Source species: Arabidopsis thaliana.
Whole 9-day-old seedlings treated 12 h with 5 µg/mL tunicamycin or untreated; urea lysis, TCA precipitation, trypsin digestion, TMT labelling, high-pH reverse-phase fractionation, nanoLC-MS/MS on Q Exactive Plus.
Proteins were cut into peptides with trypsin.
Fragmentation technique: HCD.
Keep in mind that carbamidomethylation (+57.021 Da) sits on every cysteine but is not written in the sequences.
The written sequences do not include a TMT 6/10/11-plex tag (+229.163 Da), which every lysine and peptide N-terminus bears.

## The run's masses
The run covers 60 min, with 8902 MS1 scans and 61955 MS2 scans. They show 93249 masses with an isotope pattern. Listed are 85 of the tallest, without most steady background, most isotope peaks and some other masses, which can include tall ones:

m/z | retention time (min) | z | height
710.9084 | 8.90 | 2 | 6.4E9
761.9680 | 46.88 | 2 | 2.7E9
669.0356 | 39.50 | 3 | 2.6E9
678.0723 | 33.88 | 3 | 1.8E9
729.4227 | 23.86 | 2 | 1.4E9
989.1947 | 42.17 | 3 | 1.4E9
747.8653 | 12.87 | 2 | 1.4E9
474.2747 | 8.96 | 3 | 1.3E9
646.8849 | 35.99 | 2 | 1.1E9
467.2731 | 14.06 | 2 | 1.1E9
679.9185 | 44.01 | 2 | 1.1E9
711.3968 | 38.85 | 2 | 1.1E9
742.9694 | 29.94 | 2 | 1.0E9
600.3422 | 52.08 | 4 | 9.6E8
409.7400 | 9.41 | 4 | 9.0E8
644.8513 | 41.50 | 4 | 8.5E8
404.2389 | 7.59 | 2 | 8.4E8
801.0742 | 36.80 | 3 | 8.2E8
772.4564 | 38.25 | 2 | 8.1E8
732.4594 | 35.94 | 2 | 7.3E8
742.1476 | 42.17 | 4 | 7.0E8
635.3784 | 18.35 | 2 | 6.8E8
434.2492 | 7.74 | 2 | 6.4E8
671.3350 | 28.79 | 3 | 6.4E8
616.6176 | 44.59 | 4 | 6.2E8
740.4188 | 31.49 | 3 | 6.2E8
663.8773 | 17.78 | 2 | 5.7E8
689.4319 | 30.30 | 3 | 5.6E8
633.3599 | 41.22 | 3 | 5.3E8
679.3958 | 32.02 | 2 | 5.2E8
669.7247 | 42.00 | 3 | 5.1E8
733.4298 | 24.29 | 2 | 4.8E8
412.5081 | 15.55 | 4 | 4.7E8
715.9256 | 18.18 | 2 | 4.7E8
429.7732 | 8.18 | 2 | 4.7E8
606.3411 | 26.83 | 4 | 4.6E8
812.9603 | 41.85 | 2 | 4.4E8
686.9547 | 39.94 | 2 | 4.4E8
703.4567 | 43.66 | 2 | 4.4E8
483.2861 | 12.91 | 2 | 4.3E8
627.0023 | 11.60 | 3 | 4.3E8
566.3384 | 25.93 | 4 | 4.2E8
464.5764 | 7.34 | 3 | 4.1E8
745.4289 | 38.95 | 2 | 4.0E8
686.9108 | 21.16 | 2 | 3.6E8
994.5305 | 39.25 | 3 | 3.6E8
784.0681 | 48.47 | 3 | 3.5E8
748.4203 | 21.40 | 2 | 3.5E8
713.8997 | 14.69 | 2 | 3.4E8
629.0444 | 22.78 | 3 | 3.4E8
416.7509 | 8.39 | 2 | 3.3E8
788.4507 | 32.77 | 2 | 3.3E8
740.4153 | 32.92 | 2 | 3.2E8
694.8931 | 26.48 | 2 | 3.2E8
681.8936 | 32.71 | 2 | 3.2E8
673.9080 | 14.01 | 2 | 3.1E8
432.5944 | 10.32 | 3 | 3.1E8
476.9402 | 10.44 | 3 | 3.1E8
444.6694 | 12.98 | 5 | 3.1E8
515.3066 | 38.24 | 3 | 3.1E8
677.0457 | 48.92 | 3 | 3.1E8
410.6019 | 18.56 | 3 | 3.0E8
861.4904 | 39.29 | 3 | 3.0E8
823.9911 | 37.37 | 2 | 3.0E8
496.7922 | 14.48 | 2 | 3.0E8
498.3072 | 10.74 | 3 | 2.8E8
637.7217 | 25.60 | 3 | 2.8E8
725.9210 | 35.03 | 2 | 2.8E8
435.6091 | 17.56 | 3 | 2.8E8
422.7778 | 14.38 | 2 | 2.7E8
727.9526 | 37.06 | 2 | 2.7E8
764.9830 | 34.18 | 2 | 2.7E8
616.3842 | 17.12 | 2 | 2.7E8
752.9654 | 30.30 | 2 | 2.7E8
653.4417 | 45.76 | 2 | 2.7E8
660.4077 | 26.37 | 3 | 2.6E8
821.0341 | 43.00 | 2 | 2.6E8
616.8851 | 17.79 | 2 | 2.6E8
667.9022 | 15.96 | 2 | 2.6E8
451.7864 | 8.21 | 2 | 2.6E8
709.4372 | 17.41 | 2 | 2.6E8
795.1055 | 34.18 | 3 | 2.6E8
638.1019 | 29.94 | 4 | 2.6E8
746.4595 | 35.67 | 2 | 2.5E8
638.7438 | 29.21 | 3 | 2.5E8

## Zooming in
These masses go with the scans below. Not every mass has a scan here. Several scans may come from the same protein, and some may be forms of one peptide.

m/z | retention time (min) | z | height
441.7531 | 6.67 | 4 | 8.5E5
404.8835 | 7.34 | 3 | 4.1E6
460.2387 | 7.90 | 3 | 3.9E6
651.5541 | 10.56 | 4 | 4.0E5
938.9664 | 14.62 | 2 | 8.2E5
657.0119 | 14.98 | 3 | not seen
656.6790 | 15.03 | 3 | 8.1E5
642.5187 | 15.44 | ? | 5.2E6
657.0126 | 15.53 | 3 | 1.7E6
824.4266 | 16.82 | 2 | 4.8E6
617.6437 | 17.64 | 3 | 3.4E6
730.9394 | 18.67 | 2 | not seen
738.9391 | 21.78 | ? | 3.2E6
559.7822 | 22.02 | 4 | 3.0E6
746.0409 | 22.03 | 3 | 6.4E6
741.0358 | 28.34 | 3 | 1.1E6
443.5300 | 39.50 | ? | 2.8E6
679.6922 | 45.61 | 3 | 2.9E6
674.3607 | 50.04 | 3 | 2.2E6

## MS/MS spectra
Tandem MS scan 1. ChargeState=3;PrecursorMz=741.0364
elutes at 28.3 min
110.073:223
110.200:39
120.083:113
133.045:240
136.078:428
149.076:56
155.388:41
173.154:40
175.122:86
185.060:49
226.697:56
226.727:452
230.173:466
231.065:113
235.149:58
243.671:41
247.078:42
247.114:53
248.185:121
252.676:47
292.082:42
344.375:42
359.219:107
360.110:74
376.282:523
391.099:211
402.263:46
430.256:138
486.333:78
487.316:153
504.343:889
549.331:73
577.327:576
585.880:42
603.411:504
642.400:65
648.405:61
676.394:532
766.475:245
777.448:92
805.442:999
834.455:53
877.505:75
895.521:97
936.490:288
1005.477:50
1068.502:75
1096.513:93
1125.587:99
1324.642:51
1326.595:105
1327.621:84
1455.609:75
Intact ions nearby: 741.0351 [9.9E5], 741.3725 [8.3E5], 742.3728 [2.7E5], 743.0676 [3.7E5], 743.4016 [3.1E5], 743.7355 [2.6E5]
Best match: EAFVEMCN(deam)DEYVQK [strong, 85%]; alternatively EAFVEMCNDEYVQK as its M+1 isotope [very weak, 10%]
Annotated peaks, taking the likeliest candidate:
* 120.083 = imm(F)
* 133.045 = imm(C(cam))
* 136.078 = imm(Y)
* 230.173 = intact tag
* 231.065 = internal-N(deam)D
* 252.676 = y2++
* 292.082 = internal-MC
* 359.219 = b1+
* 360.110 = internal-N(deam)DE
* 376.282 = y1+
* 391.099 = internal-CN(deam)D
* 402.263 = a2+
* 430.256 = b2+
* 486.333 = y2-H2O+
* 487.316 = y2-NH3+
* 504.343 = y2+
* 549.331 = a3+
* 577.327 = b3+
* 603.411 = y3+
* 648.405 = a4+
* 676.394 = b4+
* 766.475 = y4+
* 777.448 = a5+
* 805.442 = b5+
* 877.505 = y5-H2O+
* 895.521 = y5+
* 936.490 = b6+
* 1096.513 = b7+
* 1125.587 = y7+
* 1326.595 = b9+
* 1455.609 = b10+

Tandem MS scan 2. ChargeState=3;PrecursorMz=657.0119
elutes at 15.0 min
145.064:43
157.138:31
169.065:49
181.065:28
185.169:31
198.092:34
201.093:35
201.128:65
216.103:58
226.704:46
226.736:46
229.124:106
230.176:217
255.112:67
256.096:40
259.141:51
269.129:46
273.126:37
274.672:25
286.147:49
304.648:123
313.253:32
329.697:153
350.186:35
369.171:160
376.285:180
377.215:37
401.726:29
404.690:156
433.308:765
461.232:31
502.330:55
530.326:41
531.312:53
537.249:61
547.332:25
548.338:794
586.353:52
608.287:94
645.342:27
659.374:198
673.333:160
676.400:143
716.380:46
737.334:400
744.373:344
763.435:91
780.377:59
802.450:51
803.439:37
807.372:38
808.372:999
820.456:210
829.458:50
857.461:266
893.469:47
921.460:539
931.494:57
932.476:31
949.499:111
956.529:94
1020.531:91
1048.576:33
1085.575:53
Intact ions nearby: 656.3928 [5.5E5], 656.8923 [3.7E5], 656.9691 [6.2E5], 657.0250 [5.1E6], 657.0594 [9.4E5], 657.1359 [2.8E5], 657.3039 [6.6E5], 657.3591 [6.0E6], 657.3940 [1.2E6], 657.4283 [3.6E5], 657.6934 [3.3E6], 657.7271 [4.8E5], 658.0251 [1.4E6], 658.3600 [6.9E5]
Best match: M(ox)CAEAIVEGSQN(deam)GK [very strong, 99%]
Annotated peaks:
* 145.064 = internal-GS
* 198.092 = internal-SQ-H2O
* 201.093 = internal-AE
* 201.128 = internal-VE-CO
* 216.103 = internal-SQ
* 229.124 = internal-VE
* 230.176 = intact tag
* 255.112 = internal-GSQ-H2O
* 273.126 = internal-GSQ
* 274.672 = y3++
* 286.147 = internal-VEG
* 376.285 = y1+
* 377.215 = b1+
* 401.726 = y6-H2O++
* 433.308 = y2+
* 530.326 = y3-H2O+
* 531.312 = y3-NH3+
* 537.249 = b2+
* 548.338 = y3+
* 608.287 = b3+
* 659.374 = y4-NH3+
* 673.333 = b4-CH4SO+
* 676.400 = y4+
* 737.334 = b4+
* 744.373 = b5-CH4SO+
* 763.435 = y5+
* 780.377 = a5+
* 802.450 = y6-H2O+
* 808.372 = b5+
* 820.456 = y6+
* 857.461 = b6-CH4SO+
* 893.469 = a6+
* 921.460 = b6+
* 931.494 = y7-H2O+
* 932.476 = y7-NH3+
* 949.499 = y7+
* 956.529 = b7-CH4SO+
* 1020.531 = b7+
* 1048.576 = y8+
* 1085.575 = b8-CH4SO+

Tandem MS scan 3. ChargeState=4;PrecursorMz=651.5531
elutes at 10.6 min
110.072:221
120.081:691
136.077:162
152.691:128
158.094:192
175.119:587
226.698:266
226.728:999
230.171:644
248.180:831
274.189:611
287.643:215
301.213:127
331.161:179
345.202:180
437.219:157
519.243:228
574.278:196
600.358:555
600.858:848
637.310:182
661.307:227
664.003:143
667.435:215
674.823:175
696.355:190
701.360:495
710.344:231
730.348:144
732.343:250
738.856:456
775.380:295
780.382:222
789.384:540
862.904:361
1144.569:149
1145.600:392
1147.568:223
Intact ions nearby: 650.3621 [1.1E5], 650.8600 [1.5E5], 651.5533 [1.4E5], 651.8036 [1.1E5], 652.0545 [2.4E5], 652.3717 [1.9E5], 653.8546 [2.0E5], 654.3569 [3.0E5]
Best match: no confident match

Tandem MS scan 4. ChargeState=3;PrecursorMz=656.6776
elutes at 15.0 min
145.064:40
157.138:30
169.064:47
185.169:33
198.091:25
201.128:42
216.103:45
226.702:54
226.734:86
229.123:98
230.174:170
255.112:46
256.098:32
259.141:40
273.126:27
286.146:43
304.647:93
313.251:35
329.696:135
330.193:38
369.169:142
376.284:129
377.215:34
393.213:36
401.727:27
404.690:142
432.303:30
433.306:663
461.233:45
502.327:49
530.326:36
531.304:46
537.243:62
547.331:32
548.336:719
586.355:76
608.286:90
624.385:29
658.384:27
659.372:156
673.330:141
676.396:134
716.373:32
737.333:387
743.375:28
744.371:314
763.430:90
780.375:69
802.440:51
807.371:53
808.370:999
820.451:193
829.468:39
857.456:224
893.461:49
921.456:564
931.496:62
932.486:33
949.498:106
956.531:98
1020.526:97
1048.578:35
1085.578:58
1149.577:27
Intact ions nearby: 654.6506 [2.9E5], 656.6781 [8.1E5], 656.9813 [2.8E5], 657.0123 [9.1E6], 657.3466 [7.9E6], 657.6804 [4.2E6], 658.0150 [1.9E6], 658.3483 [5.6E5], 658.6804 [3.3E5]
Relative to scan 2, the neutral mass is about 1.00 Da lighter. Shared peaks include scan 2's b2+, b3+, b4+, b5+, b6+, b7+, y1+ and y2+.
Best match: M(ox)CAEAIVEGSQNGK [very strong, 99%]
Annotated peaks:
* 145.064 = internal-GS
* 198.091 = internal-SQ-H2O
* 201.128 = internal-VE-CO
* 216.103 = internal-SQ
* 229.123 = internal-VE
* 230.174 = intact tag
* 255.112 = internal-GSQ-H2O
* 273.126 = internal-GSQ
* 286.146 = internal-VEG
* 329.696 = y4-NH3++
* 330.193 = y4-NH3++ isotope
* 376.284 = y1+
* 377.215 = b1+
* 401.727 = y6-NH3++
* 433.306 = y2+
* 530.326 = y3-NH3+
* 537.243 = b2+
* 608.286 = b3+
* 658.384 = y4-NH3+
* 673.330 = b4-CH4SO+
* 737.333 = b4+
* 744.371 = b5-CH4SO+
* 780.375 = a5+
* 802.440 = y6-NH3+
* 808.370 = b5+
* 857.456 = b6-CH4SO+
* 893.461 = a6+
* 921.456 = b6+
* 931.496 = y7-NH3+
* 932.486 = y7-NH3+ isotope
* 956.531 = b7-CH4SO+
* 1020.526 = b7+
* 1085.578 = b8-CH4SO+
* 1149.577 = b8+

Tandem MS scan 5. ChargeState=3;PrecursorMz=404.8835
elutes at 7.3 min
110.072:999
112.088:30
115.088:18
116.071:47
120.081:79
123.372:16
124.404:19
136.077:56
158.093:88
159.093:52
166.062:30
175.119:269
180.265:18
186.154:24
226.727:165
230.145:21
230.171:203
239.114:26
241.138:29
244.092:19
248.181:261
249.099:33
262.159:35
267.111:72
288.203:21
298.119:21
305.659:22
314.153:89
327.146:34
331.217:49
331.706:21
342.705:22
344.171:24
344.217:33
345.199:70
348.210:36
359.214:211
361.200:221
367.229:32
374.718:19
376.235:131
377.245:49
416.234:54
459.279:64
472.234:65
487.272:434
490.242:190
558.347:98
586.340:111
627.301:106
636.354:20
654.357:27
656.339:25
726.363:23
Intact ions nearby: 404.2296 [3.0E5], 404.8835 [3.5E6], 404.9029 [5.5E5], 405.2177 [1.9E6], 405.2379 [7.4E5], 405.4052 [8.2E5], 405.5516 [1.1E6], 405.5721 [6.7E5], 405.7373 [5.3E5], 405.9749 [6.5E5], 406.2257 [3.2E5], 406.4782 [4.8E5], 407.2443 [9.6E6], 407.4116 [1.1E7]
Best match: EQVHEWR [strong, 90%]
Annotated peaks:
* 110.072 = imm(H)
* 112.088 = imm(R-NH3)
* 158.093 = y1-NH3+
* 159.093 = imm(W)
* 175.119 = y1+
* 230.171 = intact tag
* 239.114 = internal-HE-CO
* 249.099 = internal-HE-H2O
* 267.111 = internal-HE
* 314.153 = y4++
* 331.217 = a1+
* 344.171 = y2-NH3+
* 359.214 = b1+
* 361.200 = y2+
* 459.279 = a2+
* 472.234 = y3-H2O+
* 487.272 = b2+
* 490.242 = y3+
* 558.347 = a3+
* 586.340 = b3+
* 627.301 = y4+
* 726.363 = y5+

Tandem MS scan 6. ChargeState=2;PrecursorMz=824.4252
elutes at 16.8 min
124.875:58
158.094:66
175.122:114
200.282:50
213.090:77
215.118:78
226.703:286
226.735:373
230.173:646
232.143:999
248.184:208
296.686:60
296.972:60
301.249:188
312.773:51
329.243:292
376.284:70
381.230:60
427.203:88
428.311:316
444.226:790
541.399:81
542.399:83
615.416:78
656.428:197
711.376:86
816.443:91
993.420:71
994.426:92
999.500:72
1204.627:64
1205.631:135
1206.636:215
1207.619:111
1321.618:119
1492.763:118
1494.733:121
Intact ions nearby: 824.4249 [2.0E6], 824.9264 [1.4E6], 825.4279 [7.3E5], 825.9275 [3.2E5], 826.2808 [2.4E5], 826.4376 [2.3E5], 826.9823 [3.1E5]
Best match: VVIDCATTDPDGR [very strong, 99%]
Annotated peaks:
* 158.094 = y1-NH3+
* 175.122 = y1+
* 213.090 = internal-DP
* 215.118 = y2-NH3+
* 230.173 = intact tag
* 232.143 = y2+
* 301.249 = a1+
* 329.243 = b1+
* 427.203 = y4-NH3+
* 428.311 = b2+
* 444.226 = y4+
* 541.399 = b3+
* 656.428 = b4+
* 1204.627 = b9+

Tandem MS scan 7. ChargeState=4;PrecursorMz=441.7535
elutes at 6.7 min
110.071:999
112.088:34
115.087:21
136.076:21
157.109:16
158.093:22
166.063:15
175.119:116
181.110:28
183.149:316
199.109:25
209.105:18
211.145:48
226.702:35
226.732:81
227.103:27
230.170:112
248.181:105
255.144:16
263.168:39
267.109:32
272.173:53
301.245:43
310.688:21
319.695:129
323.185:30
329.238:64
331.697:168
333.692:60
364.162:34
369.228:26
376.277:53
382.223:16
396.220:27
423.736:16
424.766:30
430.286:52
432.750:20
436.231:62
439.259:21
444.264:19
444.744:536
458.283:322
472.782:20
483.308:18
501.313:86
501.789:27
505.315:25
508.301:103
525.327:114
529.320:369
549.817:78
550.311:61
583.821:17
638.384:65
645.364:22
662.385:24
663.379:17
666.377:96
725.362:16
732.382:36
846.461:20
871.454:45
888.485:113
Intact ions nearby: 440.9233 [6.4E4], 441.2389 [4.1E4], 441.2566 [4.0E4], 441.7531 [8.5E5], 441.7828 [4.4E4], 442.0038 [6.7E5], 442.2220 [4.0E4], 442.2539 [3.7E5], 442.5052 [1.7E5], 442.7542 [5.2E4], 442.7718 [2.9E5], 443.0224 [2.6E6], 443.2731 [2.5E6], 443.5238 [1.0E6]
Best match: VEAHPIPEHPRPR [strong, 90%]
Annotated peaks:
* 110.071 = imm(H)
* 112.088 = imm(R-NH3)
* 157.109 = y1-H2O+
* 158.093 = y1-NH3+
* 175.119 = y1+
* 181.110 = internal-AH-CO
* 183.149 = internal-PI-CO
* 199.109 = internal-PE-CO
* 209.105 = internal-AH
* 211.145 = internal-PI
* 227.103 = internal-PE
* 230.170 = intact tag
* 255.144 = y2-NH3+
* 263.168 = y4++
* 267.109 = internal-EH
* 272.173 = y2+
* 301.245 = a1+
* 323.185 = y5-NH3++
* 329.238 = b1+
* 331.697 = y5++
* 333.692 = b4++
* 364.162 = internal-PEH
* 382.223 = b5++
* 396.220 = y6++
* 430.286 = a2+
* 444.744 = y7++
* 458.283 = b2+
* 508.301 = y4-NH3+
* 525.327 = y4+
* 529.320 = b3+
* 549.817 = y9++
* 550.311 = y9++ isotope
* 638.384 = a4+
* 645.364 = y5-NH3+
* 662.385 = y5+
* 663.379 = y5+ isotope
* 666.377 = b4+
* 871.454 = y7-NH3+
* 888.485 = y7+

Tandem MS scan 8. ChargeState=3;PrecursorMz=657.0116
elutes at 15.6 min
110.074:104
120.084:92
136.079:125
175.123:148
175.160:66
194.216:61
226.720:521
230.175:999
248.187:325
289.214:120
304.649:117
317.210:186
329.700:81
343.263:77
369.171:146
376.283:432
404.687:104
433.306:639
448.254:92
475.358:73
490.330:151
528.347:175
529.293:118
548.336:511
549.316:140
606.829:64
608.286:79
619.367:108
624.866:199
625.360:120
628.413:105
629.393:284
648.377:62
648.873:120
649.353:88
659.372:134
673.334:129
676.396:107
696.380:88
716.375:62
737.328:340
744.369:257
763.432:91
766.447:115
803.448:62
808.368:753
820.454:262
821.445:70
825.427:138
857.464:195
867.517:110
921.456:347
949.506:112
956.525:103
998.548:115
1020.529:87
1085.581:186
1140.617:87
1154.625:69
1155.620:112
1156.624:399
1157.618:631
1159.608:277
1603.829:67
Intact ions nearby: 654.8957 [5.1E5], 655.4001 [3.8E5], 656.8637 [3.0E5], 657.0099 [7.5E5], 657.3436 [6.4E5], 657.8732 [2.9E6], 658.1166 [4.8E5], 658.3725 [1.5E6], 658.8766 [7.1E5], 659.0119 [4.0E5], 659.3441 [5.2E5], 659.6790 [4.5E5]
The same precursor as scan 2. The peaks in common include scan 2's b7+, y1+, y2+, y3+, y4+, y5+, y6+ and y7+.
Best match: M(ox)CAEAIVEGSQN(deam)GK [very strong, 99%]
Annotated peaks:
* 230.175 = intact tag
* 376.283 = y1+
* 433.306 = y2+
* 548.336 = y3+
* 608.286 = b3+
* 659.372 = y4-NH3+
* 673.334 = b4-CH4SO+
* 676.396 = y4+
* 737.328 = b4+
* 744.369 = b5-CH4SO+
* 763.432 = y5+
* 808.368 = b5+
* 820.454 = y6+
* 821.445 = y6+ isotope
* 857.464 = b6-CH4SO+
* 921.456 = b6+
* 949.506 = y7+
* 956.525 = b7-CH4SO+
* 1020.529 = b7+
* 1085.581 = b8-CH4SO+

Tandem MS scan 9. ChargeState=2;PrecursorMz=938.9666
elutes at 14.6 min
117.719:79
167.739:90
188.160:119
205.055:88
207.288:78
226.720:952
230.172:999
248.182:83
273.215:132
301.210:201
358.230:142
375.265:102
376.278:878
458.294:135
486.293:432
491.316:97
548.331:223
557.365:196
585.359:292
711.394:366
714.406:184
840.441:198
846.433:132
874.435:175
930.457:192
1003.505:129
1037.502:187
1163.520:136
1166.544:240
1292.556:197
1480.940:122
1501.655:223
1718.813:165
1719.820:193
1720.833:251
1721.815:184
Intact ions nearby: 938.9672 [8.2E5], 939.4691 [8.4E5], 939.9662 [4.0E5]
Best match: AGQVECYEYGDK [very strong, 99%]
Annotated peaks:
* 230.172 = intact tag
* 273.215 = a1+
* 301.210 = b1+
* 358.230 = b2+
* 376.278 = y1+
* 458.294 = a3+
* 486.293 = b3+
* 491.316 = y2+
* 548.331 = y3+
* 557.365 = a4+
* 585.359 = b4+
* 711.394 = y4+
* 714.406 = b5+
* 840.441 = y5+
* 846.433 = a6+
* 874.435 = b6+
* 930.457 = p-NH3++
* 1003.505 = y6+
* 1037.502 = b7+
* 1163.520 = y7+
* 1166.544 = b8+
* 1292.556 = y8+
* 1501.655 = b11+

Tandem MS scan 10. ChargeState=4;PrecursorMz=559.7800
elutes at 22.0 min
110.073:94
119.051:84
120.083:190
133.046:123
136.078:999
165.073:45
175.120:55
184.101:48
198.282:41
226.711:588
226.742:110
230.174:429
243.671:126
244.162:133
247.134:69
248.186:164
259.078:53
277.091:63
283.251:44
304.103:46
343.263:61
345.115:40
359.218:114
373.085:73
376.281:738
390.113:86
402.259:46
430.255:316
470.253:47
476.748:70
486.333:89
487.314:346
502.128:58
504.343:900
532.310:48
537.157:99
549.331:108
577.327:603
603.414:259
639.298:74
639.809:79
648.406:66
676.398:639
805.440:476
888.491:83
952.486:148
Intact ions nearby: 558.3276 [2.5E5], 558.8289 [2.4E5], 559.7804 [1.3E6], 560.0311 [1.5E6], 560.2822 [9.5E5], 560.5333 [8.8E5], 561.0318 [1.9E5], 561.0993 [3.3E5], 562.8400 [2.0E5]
Relative to scan 1, this peptide measures about 15.00 Da heavier. Recurring here: scan 1's b1+, b2+, b3+, b4+, b5+, y1+, y2+ and y3+.
Best match: EAFVEM(ox)CNDEYVQK [very strong, 99%]
Annotated peaks:
* 120.083 = imm(F)
* 133.046 = imm(C(cam))
* 136.078 = imm(Y)
* 230.174 = intact tag
* 244.162 = y2-NH3++
* 259.078 = internal-EM(ox)-H2O
* 277.091 = internal-EM(ox)
* 359.218 = b1+
* 376.281 = y1+
* 390.113 = internal-CND
* 402.259 = a2+
* 430.255 = b2+
* 486.333 = y2-H2O+
* 487.314 = y2-NH3+
* 504.343 = y2+
* 537.157 = internal-M(ox)CND
* 549.331 = a3+
* 577.327 = b3+
* 603.414 = y3+
* 648.406 = a4+
* 676.398 = b4+
* 805.440 = b5+
* 888.491 = b6-CH4SO+
* 952.486 = b6+

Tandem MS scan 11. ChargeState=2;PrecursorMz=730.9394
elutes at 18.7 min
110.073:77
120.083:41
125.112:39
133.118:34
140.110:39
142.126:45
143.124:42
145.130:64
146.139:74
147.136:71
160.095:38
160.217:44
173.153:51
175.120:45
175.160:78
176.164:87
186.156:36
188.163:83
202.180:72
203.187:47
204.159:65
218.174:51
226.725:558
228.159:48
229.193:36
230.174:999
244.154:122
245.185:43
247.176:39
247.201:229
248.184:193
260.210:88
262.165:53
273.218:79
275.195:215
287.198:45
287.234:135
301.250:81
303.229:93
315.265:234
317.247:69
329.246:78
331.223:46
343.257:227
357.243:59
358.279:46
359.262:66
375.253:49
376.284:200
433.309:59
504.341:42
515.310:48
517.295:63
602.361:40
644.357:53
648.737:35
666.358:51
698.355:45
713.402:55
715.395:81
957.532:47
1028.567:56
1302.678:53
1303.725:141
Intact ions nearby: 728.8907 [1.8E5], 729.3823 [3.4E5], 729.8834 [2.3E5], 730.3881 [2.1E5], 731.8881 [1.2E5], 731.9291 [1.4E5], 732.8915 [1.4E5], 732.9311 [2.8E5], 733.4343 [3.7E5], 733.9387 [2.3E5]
Best match: GVEEAIEAGK [strong, 90%]
Annotated peaks:
* 230.174 = intact tag
* 287.198 = b1+
* 358.279 = a2+
* 359.262 = y1-NH3+
* 376.284 = y1+
* 433.309 = y2+
* 504.341 = y3+
* 515.310 = b3+
* 644.357 = b4+
* 715.395 = b5+
* 957.532 = b7+
* 1028.567 = b8+

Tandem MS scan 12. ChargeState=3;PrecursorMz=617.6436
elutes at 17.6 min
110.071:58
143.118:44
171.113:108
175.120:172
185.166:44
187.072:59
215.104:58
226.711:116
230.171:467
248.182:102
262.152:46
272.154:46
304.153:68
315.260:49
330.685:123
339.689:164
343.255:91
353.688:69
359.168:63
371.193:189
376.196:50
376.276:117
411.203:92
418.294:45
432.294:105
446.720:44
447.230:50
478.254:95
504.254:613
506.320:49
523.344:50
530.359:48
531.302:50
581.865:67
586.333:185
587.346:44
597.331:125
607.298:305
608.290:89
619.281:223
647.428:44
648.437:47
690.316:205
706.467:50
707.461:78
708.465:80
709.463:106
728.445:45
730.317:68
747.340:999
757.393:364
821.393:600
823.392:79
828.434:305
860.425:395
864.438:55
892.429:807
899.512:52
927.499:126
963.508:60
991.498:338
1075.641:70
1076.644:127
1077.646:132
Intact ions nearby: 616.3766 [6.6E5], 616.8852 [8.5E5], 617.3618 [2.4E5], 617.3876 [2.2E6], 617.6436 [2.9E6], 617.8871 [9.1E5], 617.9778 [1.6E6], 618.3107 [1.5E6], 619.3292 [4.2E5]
Best match: TM(ox)EVDAVIGADGANSR [strong, 90%]
Annotated peaks:
* 143.118 = internal-AV-CO
* 171.113 = internal-AV
* 175.120 = y1+
* 187.072 = internal-DA
* 215.104 = internal-VD
* 230.171 = intact tag
* 262.152 = y2+
* 359.168 = y3-NH3+
* 376.196 = y3+
* 447.230 = y4+
* 478.254 = b2+
* 504.254 = y5+
* 607.298 = b3+
* 619.281 = y6+
* 690.316 = y7+
* 730.317 = y8-NH3+
* 747.340 = y8+
* 757.393 = b5-CH4SO+
* 821.393 = b5+
* 828.434 = b6-CH4SO+
* 860.425 = y9+
* 864.438 = a6+
* 892.429 = b6+
* 927.499 = b7-CH4SO+
* 963.508 = a7+
* 991.498 = b7+

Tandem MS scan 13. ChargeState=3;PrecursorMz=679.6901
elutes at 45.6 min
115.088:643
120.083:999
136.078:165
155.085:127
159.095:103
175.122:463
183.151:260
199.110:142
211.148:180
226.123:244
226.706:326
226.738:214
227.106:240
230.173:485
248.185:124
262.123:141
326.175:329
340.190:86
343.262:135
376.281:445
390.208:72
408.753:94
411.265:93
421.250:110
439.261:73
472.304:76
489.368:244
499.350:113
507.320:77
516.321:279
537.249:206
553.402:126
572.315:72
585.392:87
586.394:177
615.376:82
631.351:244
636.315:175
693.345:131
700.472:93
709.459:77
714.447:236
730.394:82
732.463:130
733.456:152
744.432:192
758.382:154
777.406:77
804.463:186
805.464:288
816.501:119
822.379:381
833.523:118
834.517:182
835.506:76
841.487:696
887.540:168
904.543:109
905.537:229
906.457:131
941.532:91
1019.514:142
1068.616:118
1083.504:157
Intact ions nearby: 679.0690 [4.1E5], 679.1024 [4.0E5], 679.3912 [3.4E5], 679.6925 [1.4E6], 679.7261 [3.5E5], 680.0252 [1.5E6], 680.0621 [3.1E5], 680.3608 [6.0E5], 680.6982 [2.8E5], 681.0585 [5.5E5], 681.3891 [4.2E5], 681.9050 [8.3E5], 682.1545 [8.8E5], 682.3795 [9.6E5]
Best match: CM(ox)VGEFNLPLDIIDR [very strong, 99%]
Annotated peaks:
* 120.083 = imm(F)
* 175.122 = y1+
* 230.173 = intact tag
* 326.175 = internal-PLD
* 390.208 = b1+
* 421.250 = y7++
* 439.261 = internal-LPLD
* 516.321 = y4+
* 537.249 = b2+
* 572.315 = b3-CH4SO+
* 631.351 = y5+
* 636.315 = b3+
* 693.345 = b4+
* 744.432 = y6+
* 758.382 = b5-CH4SO+
* 822.379 = b5+
* 841.487 = y7+
* 1068.616 = y9+
* 1083.504 = b7+

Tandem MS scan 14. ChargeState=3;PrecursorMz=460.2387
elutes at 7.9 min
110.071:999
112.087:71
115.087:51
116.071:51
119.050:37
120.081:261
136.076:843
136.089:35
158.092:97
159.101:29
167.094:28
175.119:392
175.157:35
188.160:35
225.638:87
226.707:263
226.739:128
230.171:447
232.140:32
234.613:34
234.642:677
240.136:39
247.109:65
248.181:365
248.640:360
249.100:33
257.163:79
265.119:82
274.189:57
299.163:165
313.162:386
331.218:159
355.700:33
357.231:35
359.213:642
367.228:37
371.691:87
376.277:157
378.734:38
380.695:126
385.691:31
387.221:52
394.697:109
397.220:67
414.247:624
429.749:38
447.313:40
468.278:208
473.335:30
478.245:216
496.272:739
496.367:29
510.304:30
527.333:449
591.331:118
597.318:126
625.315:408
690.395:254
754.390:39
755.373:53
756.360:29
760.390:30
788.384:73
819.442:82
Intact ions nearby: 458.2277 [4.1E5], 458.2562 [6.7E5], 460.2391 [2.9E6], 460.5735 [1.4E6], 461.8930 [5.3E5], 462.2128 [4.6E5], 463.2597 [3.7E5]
Best match: EHEYIGM(ox)VR [strong, 90%]
Annotated peaks:
* 110.071 = imm(H)
* 112.087 = imm(R-NH3)
* 136.076 = imm(Y)
* 158.092 = y1-NH3+
* 175.119 = y1+
* 230.171 = intact tag
* 247.109 = internal-M(ox)V
* 248.640 = b2++
* 257.163 = y2-NH3+
* 274.189 = y2+
* 313.162 = b3++
* 331.218 = a1+
* 357.231 = y3-CH4SO+
* 359.213 = b1+
* 385.691 = b4-H2O++
* 394.697 = b4++
* 414.247 = y4-CH4SO+
* 468.278 = a2+
* 478.245 = y4+
* 496.272 = b2+
* 527.333 = y5-CH4SO+
* 591.331 = y5+
* 597.318 = a3+
* 625.315 = b3+
* 690.395 = y6-CH4SO+
* 754.390 = y6+
* 760.390 = a4+
* 788.384 = b4+
* 819.442 = y7-CH4SO+

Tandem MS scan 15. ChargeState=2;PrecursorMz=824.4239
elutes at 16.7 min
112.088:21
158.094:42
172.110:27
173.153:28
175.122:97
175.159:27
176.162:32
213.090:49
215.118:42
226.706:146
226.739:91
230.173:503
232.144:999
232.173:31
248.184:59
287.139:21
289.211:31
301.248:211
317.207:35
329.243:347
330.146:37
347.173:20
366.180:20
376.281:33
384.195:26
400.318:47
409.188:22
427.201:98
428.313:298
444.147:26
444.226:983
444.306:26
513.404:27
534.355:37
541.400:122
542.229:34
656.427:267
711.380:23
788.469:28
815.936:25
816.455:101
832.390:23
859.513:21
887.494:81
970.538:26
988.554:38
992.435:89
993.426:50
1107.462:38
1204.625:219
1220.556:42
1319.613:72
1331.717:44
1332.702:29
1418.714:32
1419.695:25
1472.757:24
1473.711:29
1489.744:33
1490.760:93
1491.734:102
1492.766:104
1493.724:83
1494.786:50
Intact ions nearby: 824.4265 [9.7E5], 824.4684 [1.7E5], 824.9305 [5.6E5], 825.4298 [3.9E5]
Same precursor as scan 6 and at about the same time. Recurring here: that scan's b1+, b2+, b3+, b4+, b9+, y1+, y2+ and y4+.
Best match: VVIDCATTDPDGR [very strong, 99%]
Annotated peaks:
* 112.088 = imm(R-NH3)
* 158.094 = y1-NH3+
* 175.122 = y1+
* 213.090 = internal-DP
* 215.118 = y2-NH3+
* 230.173 = intact tag
* 232.144 = y2+
* 301.248 = a1+
* 329.243 = b1+
* 330.146 = y3-NH3+
* 347.173 = y3+
* 400.318 = a2+
* 427.201 = y4-NH3+
* 428.313 = b2+
* 444.226 = y4+
* 513.404 = a3+
* 541.400 = b3+
* 542.229 = y5-NH3+
* 656.427 = b4+
* 788.469 = a5+
* 816.455 = b5+
* 832.390 = y8+
* 859.513 = a6+
* 887.494 = b6+
* 970.538 = b7-H2O+
* 988.554 = b7+
* 992.435 = y9+
* 993.426 = y9+ isotope
* 1107.462 = y10+
* 1204.625 = b9+
* 1220.556 = y11+
* 1319.613 = y12+
* 1473.711 = b12+

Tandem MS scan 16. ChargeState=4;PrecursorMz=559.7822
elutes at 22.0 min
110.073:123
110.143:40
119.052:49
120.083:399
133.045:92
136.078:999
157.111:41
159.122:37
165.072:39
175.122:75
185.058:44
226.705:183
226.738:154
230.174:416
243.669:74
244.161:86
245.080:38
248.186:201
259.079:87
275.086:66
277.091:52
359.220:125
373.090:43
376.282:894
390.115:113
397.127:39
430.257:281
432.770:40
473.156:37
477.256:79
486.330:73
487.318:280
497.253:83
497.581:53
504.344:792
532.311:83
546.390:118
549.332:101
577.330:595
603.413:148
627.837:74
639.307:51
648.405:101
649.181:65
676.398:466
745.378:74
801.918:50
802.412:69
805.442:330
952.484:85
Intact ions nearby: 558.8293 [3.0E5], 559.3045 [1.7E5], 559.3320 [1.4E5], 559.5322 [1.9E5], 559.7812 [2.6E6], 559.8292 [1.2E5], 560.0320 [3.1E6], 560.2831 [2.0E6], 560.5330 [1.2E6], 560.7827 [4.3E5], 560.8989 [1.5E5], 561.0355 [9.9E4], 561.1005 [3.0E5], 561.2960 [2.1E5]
The same precursor as scan 10 and at about the same time. The peaks in common include scan 10's b2+, b3+, b4+, b5+, b6+, y1+, y2+ and y3+.
Best match: EAFVEM(ox)CNDEYVQK [very strong, 99%]
Annotated peaks:
* 120.083 = imm(F)
* 133.045 = imm(C(cam))
* 136.078 = imm(Y)
* 230.174 = intact tag
* 244.161 = y2-NH3++
* 245.080 = internal-DE
* 259.079 = internal-EM(ox)-H2O
* 275.086 = internal-CN
* 277.091 = internal-EM(ox)
* 359.220 = b1+
* 376.282 = y1+
* 390.115 = internal-CND
* 430.257 = b2+
* 486.330 = y2-H2O+
* 487.318 = y2-NH3+
* 504.344 = y2+
* 549.332 = a3+
* 577.330 = b3+
* 603.413 = y3+
* 648.405 = a4+
* 676.398 = b4+
* 805.442 = b5+
* 952.484 = b6+

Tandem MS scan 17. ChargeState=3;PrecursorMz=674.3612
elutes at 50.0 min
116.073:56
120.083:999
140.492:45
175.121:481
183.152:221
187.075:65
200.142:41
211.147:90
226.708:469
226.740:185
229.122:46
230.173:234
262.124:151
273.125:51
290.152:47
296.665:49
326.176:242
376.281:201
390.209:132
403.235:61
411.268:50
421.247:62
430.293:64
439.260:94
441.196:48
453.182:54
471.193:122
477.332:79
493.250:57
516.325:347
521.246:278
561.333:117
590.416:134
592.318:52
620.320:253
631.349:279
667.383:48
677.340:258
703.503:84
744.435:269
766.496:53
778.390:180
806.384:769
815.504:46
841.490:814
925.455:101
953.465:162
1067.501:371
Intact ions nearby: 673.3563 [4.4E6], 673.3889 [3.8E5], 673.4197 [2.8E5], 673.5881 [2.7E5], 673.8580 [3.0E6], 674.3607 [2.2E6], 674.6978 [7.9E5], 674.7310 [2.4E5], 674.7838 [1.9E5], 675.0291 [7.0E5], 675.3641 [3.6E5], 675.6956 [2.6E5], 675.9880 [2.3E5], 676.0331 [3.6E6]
Against scan 13, this peptide measures about 15.99 Da lighter. The peaks in common include scan 13's b1+, y1+, y4+, y5+, y6+, y7+ and y7++. Moved by the same mass: scan 13's b3+ to 620.320, b5+ to 806.384, b7+ to 1067.501.
Best match: CMVGEFNLPLDIIDR [very strong, 99%]
Annotated peaks:
* 120.083 = imm(F)
* 175.121 = y1+
* 183.152 = internal-LP-CO
* 187.075 = internal-GE
* 211.147 = internal-LP
* 229.122 = internal-LD
* 230.173 = intact tag
* 262.124 = internal-FN
* 273.125 = y2-NH3+
* 290.152 = y2+
* 326.176 = internal-PLD
* 390.209 = b1+
* 403.235 = y3+
* 421.247 = y7++
* 439.260 = internal-LPLD
* 493.250 = a2+
* 516.325 = y4+
* 521.246 = b2+
* 592.318 = a3+
* 620.320 = b3+
* 631.349 = y5+
* 667.383 = internal-PLDIID
* 677.340 = b4+
* 744.435 = y6+
* 778.390 = a5+
* 806.384 = b5+
* 841.490 = y7+
* 925.455 = a6+
* 953.465 = b6+
* 1067.501 = b7+

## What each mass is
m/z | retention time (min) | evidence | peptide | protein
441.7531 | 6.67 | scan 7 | VEAHPIPEHPRPR | CHLP
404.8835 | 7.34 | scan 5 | EQVHEWR | gpmA1
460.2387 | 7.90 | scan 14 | EHEYIGM(ox)VR | CHLP
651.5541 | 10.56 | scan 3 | unknown | -
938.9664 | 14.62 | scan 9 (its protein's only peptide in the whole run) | AGQVECYEYGDK | JAL41 (rests on one peptide)
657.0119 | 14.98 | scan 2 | M(ox)CAEAIVEGSQN(deam)GK | CHLP
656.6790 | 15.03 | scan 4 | M(ox)CAEAIVEGSQNGK | CHLP
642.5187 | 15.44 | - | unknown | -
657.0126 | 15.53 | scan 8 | M(ox)CAEAIVEGSQN(deam)GK | CHLP
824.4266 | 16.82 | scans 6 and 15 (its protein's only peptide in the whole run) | VVIDCATTDPDGR | ATP citrate synthase (A0A178WAZ4) (rests on one peptide)
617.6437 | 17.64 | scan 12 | TM(ox)EVDAVIGADGANSR | CHLP
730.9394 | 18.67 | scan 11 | GVEEAIEAGK | gpmA1
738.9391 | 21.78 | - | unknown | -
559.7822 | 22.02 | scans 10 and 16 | EAFVEM(ox)CNDEYVQK | CHLP
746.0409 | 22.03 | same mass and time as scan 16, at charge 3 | EAFVEM(ox)CNDEYVQK | CHLP
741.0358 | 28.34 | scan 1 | EAFVEMCN(deam)DEYVQK | CHLP
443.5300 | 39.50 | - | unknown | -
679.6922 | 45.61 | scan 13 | CM(ox)VGEFNLPLDIIDR | CHLP
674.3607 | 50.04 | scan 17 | CMVGEFNLPLDIIDR | CHLP

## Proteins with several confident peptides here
- Scans 1, 2, 4, 7, 8, 10, 12, 13, 14, 16 and 17: 6 peptides of Geranylgeranyl diphosphate reductase, chloroplastic (CHLP, Q9CA67). These scans cover residues 101-115, 138-146, 202-217, 310-322, 355-368 and 409-422 of its 467 residues.
- Scans 5 and 11: 2 peptides of 2,3-bisphosphoglycerate-dependent phosphoglycerate mutase 1 (gpmA1, Q9LM13). These scans cover residues 108-117 and 209-215 of its 334 residues.